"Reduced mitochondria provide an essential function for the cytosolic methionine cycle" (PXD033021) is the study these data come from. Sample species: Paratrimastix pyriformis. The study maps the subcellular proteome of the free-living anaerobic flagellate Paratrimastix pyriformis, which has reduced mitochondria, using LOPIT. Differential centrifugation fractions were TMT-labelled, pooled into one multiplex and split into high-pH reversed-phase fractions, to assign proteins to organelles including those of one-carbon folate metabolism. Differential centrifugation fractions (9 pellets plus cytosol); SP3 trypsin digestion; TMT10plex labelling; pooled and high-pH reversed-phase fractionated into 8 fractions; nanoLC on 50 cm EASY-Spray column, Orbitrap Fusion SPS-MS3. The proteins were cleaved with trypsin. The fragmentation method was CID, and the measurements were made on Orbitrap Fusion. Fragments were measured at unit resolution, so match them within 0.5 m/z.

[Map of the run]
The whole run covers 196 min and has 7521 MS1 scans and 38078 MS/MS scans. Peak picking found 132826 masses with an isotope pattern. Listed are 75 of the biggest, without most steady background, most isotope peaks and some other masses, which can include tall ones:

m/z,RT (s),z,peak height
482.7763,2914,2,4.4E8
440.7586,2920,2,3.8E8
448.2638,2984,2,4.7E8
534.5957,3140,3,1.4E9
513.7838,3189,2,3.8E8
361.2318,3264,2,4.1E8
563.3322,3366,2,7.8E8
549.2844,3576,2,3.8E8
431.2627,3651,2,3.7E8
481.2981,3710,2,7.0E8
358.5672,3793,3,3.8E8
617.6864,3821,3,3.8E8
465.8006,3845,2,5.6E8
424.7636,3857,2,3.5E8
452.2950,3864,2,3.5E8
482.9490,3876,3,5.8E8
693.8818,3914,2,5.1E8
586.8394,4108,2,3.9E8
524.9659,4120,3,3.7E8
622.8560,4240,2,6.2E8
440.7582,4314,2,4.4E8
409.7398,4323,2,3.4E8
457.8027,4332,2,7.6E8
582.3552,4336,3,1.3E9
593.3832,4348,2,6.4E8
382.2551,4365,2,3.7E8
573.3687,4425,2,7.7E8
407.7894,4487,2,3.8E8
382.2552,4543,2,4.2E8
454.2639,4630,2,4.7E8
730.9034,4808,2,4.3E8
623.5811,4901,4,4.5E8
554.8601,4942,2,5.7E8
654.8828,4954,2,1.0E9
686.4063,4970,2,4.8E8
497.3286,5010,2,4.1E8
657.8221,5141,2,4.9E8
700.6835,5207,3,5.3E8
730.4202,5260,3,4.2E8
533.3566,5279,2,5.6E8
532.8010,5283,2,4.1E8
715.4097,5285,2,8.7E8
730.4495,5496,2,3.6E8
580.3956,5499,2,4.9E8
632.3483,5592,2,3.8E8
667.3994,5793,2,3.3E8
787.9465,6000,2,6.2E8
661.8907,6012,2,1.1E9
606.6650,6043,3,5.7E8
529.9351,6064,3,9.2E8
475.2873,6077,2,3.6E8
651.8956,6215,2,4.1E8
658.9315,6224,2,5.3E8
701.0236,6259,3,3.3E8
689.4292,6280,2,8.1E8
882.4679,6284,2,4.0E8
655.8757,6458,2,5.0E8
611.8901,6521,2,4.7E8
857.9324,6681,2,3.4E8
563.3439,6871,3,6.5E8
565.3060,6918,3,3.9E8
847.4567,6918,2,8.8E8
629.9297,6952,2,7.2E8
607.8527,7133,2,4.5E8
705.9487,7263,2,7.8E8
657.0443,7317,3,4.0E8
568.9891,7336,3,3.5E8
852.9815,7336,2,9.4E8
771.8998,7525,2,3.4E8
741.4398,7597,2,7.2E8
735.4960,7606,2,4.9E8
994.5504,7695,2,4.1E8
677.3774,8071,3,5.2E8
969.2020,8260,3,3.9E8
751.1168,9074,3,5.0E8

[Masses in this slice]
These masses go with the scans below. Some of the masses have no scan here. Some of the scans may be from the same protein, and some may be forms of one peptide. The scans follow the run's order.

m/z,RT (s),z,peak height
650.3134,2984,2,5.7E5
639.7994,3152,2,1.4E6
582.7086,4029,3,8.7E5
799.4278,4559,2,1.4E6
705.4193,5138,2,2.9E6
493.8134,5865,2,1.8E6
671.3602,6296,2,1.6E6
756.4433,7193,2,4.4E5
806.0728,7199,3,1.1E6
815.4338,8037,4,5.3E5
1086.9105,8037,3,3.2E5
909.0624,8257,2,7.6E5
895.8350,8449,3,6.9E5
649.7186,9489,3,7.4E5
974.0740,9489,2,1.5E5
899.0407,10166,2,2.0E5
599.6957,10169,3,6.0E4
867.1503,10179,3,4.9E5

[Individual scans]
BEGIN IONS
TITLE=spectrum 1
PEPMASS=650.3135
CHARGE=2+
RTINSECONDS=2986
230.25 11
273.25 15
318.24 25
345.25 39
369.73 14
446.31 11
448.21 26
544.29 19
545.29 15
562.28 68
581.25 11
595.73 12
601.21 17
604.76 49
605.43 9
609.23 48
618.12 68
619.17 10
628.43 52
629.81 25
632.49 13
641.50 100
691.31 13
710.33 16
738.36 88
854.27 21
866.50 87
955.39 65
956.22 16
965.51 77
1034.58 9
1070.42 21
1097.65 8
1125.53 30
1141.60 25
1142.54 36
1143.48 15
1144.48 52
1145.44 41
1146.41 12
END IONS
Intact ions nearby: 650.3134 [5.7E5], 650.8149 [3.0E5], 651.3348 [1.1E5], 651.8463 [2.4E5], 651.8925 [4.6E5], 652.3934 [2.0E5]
Peak assignments:
562.28,y4
691.31,y5
854.27,y6
955.39,y7
345.25,b1
446.31,b2
609.23,b3
738.36,b4
866.50,b5
965.51,b6
1125.53,b7
544.29,y4-H2O
581.25,a3
710.33,a4
641.50,prec-H2O++
956.22,y7 M+1
Suggested sequence: (tmt)-DTYEQVC(cam)R
Confidence in the match: very high

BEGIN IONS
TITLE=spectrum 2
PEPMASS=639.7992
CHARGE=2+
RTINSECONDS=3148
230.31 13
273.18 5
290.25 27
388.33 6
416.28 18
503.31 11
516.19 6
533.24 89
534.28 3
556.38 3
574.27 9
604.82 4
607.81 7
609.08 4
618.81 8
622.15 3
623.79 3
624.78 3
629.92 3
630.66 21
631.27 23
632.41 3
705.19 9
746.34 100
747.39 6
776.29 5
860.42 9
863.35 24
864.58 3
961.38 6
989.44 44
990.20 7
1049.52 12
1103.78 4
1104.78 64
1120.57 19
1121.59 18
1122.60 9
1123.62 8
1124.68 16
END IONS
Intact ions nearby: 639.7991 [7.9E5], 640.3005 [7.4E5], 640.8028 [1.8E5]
Peak assignments:
290.25,y2
533.24,y4
705.19,y6
776.29,y7
863.35,y8
416.28,b1
503.31,b2
574.27,b3
746.34,b5
860.42,b6
989.44,b7
273.18,y2-NH3
516.19,y4-NH3
556.38,b3-H2O
388.33,a1
961.38,a7
630.66,prec-H2O++
534.28,y4 M+1
747.39,b5 M+1
Suggested sequence: (tmt)-WSAGDNEDR
Confidence in the match: very high

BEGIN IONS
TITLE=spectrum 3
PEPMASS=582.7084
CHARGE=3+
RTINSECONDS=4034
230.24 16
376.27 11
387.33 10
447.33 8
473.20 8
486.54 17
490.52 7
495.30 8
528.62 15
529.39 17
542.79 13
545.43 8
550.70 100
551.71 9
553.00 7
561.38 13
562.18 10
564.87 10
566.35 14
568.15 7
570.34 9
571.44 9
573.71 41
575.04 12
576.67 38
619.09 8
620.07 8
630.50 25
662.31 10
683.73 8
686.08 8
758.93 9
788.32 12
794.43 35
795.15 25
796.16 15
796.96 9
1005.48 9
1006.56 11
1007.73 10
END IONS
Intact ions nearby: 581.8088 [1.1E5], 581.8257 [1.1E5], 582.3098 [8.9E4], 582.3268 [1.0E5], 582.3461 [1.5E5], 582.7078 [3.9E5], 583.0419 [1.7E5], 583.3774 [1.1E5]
Peak assignments:
376.27,y1
490.52,y2
561.38,y3
662.31,y4
387.33,b3++
486.54,b5++
542.79,b6++
686.08,b9++
473.20,y2-NH3
620.07,b8-H2O++
576.67,prec-H2O+++
Suggested sequence: (tmt)-SVK(tmt)PTITANK(tmt)
Confidence in the match: very high

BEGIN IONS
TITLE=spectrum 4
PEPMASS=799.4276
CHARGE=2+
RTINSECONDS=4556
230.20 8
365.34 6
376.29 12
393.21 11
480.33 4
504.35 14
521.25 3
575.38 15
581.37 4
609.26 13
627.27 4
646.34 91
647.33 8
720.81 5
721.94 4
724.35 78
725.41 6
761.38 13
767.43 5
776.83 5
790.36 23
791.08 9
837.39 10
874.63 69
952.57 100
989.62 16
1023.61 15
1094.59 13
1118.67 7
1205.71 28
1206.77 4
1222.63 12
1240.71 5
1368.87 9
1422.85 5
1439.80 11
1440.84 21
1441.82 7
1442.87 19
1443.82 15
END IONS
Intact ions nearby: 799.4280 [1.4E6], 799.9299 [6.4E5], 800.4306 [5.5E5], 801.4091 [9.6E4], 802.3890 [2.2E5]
Peak assignments:
376.29,y1
504.35,y2
575.38,y3
646.34,y4
761.38,y5
874.63,y6
989.62,y7
1118.67,y8
1205.71,y9
393.21,b1
480.33,b2
609.26,b3
724.35,b4
837.39,b5
952.57,b6
1023.61,b7
1094.59,b8
1222.63,b9
365.34,a1
581.37,a3
790.36,prec-H2O++
647.33,y4 M+1
725.41,b4 M+1
1206.77,y9 M+1
Suggested sequence: (tmt)-YSEDLDAAQK(tmt)
Confidence in the match: very high

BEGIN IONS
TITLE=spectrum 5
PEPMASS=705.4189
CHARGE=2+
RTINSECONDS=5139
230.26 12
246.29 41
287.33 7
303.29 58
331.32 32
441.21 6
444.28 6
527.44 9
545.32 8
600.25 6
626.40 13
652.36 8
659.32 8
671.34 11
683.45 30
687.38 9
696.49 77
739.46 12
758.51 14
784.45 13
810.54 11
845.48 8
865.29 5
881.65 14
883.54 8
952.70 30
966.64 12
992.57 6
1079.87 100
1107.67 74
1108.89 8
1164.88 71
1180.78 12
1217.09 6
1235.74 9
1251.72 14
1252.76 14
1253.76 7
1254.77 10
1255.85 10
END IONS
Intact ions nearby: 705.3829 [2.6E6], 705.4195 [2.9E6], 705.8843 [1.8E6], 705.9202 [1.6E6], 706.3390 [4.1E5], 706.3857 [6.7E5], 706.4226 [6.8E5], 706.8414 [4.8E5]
Peak assignments:
246.29,y2
600.25,y6
671.34,y7
784.45,y8
883.54,y9
1079.87,y11
331.32,b1
527.44,b3
626.40,b4
739.46,b5
810.54,b6
881.65,b7
952.70,b8
1164.88,b10
1235.74,b11
441.21,y4-NH3
303.29,a1
696.49,prec-H2O++
Suggested sequence: (tmt)-TPVVIAAAPDAR
Confidence in the match: very high

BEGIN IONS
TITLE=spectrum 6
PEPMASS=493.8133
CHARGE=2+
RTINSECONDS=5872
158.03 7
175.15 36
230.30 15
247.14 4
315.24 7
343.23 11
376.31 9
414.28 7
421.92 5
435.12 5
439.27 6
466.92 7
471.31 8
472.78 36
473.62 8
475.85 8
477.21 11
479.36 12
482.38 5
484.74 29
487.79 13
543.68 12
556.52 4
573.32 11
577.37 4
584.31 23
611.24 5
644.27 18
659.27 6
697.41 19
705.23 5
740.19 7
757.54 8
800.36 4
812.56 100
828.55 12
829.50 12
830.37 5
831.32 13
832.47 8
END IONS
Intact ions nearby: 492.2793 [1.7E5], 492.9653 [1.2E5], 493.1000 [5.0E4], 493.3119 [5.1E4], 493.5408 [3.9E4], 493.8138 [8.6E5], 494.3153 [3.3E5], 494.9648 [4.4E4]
Peak assignments:
175.15,y1
573.32,y5
644.27,y6
343.23,b1
414.28,b2
471.31,b3
584.31,b4
697.41,b5
812.56,b6
158.03,y1-NH3
315.24,a1
484.74,prec-H2O++
Suggested sequence: (tmt)-LAGLLDR
Confidence in the match: very high

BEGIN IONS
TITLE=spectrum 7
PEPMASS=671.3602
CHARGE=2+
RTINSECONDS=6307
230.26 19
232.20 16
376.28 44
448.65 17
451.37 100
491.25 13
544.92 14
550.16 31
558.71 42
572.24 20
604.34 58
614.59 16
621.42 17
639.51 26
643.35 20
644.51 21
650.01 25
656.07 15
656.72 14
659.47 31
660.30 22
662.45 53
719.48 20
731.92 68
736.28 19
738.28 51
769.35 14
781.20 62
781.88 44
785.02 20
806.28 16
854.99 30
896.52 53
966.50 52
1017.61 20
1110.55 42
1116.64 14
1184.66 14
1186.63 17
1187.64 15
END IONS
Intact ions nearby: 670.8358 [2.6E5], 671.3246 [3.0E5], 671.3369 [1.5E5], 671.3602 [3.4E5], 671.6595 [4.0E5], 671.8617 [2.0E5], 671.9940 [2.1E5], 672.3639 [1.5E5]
Peak assignments:
376.28,y1
491.25,y2
604.34,y3
719.48,y4
738.28,b4
966.50,b6
662.45,prec-H2O++
Suggested sequence: (tmt)-DFMDIDK(tmt)
Confidence in the match: low

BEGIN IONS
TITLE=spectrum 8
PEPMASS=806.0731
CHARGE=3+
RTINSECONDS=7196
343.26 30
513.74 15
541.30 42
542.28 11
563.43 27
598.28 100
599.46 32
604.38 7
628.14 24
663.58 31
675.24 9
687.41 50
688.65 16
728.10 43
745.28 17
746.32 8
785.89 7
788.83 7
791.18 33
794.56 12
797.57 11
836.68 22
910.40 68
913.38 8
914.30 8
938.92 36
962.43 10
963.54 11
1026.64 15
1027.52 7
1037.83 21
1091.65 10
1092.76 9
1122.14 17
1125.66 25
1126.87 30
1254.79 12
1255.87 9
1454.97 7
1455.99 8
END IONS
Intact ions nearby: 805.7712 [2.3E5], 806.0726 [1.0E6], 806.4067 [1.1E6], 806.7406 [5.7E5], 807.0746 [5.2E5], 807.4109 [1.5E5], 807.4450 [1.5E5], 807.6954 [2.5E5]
Peak assignments:
343.26,y3
541.30,y5
598.28,y6
745.28,y7
962.43,y9
1091.65,y10
687.41,b5
913.38,b7
1026.64,b8
1125.66,b9
563.43,b9++
1254.79,b10
628.14,b10++
663.58,b11++
1454.97,b12
728.10,b12++
836.68,b14++
910.40,b15++
938.92,b16++
1037.83,b18++
542.28,y5 M+1
599.46,y6 M+1
746.32,y7 M+1
1027.52,b8 M+1
1255.87,b10 M+1
1455.99,b12 M+1
Suggested sequence: (tmt)-VDATAPELVEAEC(cam)GFGPTPAR
Confidence in the match: very high

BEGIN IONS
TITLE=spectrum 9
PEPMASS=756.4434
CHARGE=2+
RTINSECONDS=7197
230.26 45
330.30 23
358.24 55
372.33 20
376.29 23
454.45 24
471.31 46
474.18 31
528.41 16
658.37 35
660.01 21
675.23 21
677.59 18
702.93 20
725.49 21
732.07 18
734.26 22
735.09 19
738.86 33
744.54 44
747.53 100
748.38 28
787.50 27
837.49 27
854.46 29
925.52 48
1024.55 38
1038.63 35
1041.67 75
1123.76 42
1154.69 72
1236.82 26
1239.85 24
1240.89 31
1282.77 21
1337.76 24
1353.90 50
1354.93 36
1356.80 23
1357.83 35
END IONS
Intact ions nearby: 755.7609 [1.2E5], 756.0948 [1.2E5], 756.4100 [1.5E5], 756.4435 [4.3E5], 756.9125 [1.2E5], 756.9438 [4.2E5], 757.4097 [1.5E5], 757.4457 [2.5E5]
Peak assignments:
837.49,y7
1041.67,y9
1154.69,y10
358.24,b1
471.31,b2
528.41,b3
675.23,b4
925.52,b6
1024.55,b7
1123.76,b8
1236.82,b9
1337.76,b10
372.33,y3-NH3
454.45,b2-NH3
658.37,b4-NH3
330.30,a1
747.53,prec-H2O++
Suggested sequence: (tmt)-QLGFSYVVLTR
Confidence in the match: very high

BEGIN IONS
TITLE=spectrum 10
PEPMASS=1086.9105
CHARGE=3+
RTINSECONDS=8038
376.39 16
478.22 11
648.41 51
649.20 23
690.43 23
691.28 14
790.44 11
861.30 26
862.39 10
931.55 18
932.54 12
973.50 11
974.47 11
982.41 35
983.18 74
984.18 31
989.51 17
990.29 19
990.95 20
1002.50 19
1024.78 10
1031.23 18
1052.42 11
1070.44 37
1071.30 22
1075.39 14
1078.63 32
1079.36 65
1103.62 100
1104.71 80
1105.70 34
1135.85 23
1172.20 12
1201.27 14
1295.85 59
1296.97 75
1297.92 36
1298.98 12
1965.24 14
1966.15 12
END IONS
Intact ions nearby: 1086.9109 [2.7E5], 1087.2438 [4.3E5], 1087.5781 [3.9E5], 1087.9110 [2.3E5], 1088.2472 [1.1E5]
Peak assignments:
376.39,y1
690.43,y4
931.55,y7
1002.50,y8
1295.85,y11
648.41,y11++
1078.63,y18++
1135.85,y19++
478.22,b2
790.44,b5
989.51,b7
1103.62,b8
861.30,b13++
982.41,b15++
1031.23,b16++
973.50,b15-H2O++
932.54,y7 M+1
1104.71,b8 M+1
Suggested sequence: (tmt)-TFLAQQANPPC(cam)TYNQPPVAGAIGWAK(tmt)
Confidence in the match: high

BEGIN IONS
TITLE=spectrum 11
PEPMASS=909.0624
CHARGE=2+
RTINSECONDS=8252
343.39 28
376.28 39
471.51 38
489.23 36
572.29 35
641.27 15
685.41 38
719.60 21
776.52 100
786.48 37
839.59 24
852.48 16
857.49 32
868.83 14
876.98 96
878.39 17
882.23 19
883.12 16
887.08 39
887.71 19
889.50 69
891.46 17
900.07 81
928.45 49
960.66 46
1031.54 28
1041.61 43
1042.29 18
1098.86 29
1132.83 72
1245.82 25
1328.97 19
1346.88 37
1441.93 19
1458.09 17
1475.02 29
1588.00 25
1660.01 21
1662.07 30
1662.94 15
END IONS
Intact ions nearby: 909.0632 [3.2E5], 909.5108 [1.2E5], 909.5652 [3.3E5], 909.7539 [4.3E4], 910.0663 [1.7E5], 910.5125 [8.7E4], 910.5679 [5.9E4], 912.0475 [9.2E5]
Peak assignments:
376.28,y1
489.23,y2
719.60,y4
776.52,y5
889.50,y6
960.66,y7
1031.54,y8
1132.83,y9
1245.82,y10
1346.88,y11
1475.02,y12
343.39,b1
471.51,b2
572.29,b3
685.41,b4
786.48,b5
857.49,b6
928.45,b7
1041.61,b8
1098.86,b9
1441.93,b12
839.59,b6-H2O
1328.97,b11 or y11-H2O
900.07,prec-H2O++
Suggested sequence: (tmt)-LQTLTAALGTELK(tmt)
Confidence in the match: very high

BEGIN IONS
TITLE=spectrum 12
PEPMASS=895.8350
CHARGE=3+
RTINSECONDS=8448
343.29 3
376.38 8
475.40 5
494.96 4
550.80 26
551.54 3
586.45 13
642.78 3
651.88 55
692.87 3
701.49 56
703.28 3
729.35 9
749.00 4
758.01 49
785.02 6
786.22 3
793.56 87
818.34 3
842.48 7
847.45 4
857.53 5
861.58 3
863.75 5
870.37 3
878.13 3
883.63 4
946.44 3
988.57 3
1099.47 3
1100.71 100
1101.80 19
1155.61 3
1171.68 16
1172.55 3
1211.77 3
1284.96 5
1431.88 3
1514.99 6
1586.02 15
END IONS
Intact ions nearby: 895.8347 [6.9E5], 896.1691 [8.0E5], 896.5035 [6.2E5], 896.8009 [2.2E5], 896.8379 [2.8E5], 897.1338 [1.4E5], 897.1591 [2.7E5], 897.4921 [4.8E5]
Peak assignments:
376.38,y1
475.40,y2
946.44,y6
1100.71,y8
550.80,y8++
1171.68,y9
586.45,y9++
1284.96,y10
729.35,b5
857.53,b6
988.57,b7
651.88,b10++
701.49,b11++
1514.99,b12
758.01,b12++
1586.02,b13
793.56,b13++
1155.61,b20++
861.58,b15-H2O++
1101.80,y8 M+1
1172.55,y9 M+1
Suggested sequence: (tmt)-VDATLQMSNIVLAPGDQEVVK(tmt)
Confidence in the match: very high

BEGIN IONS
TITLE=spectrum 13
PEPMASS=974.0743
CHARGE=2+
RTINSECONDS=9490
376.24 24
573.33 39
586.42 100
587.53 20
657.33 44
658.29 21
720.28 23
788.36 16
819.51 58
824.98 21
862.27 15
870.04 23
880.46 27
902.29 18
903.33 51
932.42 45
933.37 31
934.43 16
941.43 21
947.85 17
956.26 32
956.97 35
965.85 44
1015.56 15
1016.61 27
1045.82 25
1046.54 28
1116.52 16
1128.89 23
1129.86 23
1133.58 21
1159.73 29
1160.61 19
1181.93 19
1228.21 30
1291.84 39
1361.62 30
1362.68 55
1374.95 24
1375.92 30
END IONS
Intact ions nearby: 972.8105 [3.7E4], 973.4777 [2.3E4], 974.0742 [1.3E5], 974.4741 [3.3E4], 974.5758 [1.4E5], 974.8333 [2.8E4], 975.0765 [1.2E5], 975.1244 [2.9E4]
Peak assignments:
376.24,y1
586.42,y3
657.33,y4
788.36,y5
1015.56,y7
1128.89,y8
1374.95,y10
573.33,b3
720.28,b4
819.51,b5
932.42,b6
1045.82,b7
1159.73,b8
1361.62,b10
587.53,y3 M+1
658.29,y4 M+1
933.37,b6 M+1
1160.61,b8 M+1
Suggested sequence: (tmt)-EVDFVLLNMAPLK(tmt)
Confidence in the match: very high

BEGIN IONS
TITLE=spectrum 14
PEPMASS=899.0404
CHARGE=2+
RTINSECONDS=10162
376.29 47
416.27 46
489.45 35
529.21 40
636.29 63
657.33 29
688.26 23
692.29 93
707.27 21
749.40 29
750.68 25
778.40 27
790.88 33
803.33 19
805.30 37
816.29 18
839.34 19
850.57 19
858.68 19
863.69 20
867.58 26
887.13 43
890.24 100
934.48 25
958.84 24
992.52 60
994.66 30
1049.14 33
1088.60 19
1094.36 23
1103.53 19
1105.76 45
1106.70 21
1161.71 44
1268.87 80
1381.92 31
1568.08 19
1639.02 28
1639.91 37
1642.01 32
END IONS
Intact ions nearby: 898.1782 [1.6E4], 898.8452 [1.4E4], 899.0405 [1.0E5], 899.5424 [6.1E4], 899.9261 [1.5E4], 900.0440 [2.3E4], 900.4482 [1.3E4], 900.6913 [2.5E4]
Peak assignments:
376.29,y1
489.45,y2
636.29,y3
749.40,y4
863.69,y5
992.52,y6
1105.76,y7
1268.87,y8
1381.92,y9
416.27,b1
529.21,b2
692.29,b3
805.30,b4
934.48,b5
1161.71,b7
1088.60,y7-NH3
890.24,prec-H2O++
1106.70,y7 M+1
Suggested sequence: (tmt)-WLYLENIFLK(tmt)
Confidence in the match: very high

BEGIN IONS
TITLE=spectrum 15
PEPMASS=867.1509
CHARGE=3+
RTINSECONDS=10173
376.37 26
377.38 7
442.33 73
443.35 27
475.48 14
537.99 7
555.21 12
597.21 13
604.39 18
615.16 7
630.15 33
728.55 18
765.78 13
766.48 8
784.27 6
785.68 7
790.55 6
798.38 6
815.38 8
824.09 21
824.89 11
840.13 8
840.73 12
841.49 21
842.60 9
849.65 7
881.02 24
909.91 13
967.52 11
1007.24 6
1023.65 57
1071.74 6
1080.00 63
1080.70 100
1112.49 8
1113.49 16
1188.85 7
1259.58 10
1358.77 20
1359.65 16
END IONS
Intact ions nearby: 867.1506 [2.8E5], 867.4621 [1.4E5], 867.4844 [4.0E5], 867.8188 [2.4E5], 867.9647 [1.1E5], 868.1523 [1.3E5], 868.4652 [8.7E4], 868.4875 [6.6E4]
Peak assignments:
442.33,y4
555.21,y5
840.73,y8
537.99,b9++
630.15,b11++
824.09,b15++
1080.00,b20++
766.48,y7-NH3
443.35,y4 M+1
Suggested sequence: (tmt)-TVVGSDTQGLAMSAVLGDLIPAVR
Confidence in the match: low

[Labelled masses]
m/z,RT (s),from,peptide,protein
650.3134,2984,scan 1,(tmt)-DTYEQVC(cam)R,Dynein-1-alpha heavy chain (A0ABQ8UIC2)
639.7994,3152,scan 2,(tmt)-WSAGDNEDR,Uncharacterized protein (A0ABQ8US66)
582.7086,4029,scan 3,(tmt)-SVK(tmt)PTITANK(tmt),Uncharacterized protein (A0ABQ8US66)
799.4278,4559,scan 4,(tmt)-YSEDLDAAQK(tmt),Dynein-1-alpha heavy chain (A0ABQ8UIC2)
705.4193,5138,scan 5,(tmt)-TPVVIAAAPDAR,Uncharacterized protein (A0ABQ8US66)
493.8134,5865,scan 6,(tmt)-LAGLLDR,Dynein-1-alpha heavy chain (A0ABQ8UIC2)
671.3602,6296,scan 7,(tmt)-DFMDIDK(tmt) (uncertain),"Dynein-1-alpha heavy chain (A0ABQ8UIC2), if the peptide is right"
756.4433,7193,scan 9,(tmt)-QLGFSYVVLTR,Uncharacterized protein (A0ABQ8US66)
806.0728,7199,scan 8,(tmt)-VDATAPELVEAEC(cam)GFGPTPAR,Uncharacterized protein (A0ABQ8US66)
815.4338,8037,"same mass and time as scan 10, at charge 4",(tmt)-TFLAQQANPPC(cam)TYNQPPVAGAIGWAK(tmt),Dynein-1-alpha heavy chain (A0ABQ8UIC2)
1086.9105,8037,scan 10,(tmt)-TFLAQQANPPC(cam)TYNQPPVAGAIGWAK(tmt),Dynein-1-alpha heavy chain (A0ABQ8UIC2)
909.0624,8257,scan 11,(tmt)-LQTLTAALGTELK(tmt),Dynein-1-alpha heavy chain (A0ABQ8UIC2)
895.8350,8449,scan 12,(tmt)-VDATLQMSNIVLAPGDQEVVK(tmt),Dynein-1-alpha heavy chain (A0ABQ8UIC2)
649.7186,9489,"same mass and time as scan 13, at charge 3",(tmt)-EVDFVLLNMAPLK(tmt),Dynein-1-alpha heavy chain (A0ABQ8UIC2)
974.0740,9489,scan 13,(tmt)-EVDFVLLNMAPLK(tmt),Dynein-1-alpha heavy chain (A0ABQ8UIC2)
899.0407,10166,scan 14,(tmt)-WLYLENIFLK(tmt),Dynein-1-alpha heavy chain (A0ABQ8UIC2)
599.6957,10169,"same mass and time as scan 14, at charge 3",(tmt)-WLYLENIFLK(tmt),Dynein-1-alpha heavy chain (A0ABQ8UIC2)
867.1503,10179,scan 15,(tmt)-TVVGSDTQGLAMSAVLGDLIPAVR (uncertain),"Uncharacterized protein (A0ABQ8US66), if the peptide is right"

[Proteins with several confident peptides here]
- Scans 1, 4, 6, 10, 11, 12, 13 and 14: 8 peptides of Dynein-1-alpha heavy chain (PAPYR_6141, A0ABQ8UIC2). These scans cover residues 288-300, 412-447, 537-544, 974-994, 1057-1063, 1132-1144 and 1582-1591 of its 4770 residues. Scan 7 may belong here too.
- Scans 2, 3, 5, 8 and 9: 5 peptides of Uncharacterized protein (PAPYR_1802, A0ABQ8US66). These scans cover residues 6191-6201, 6256-6264, 6275-6284, 7927-7947 and 8173-8184 of its 9875 residues. Scan 15 may belong here too.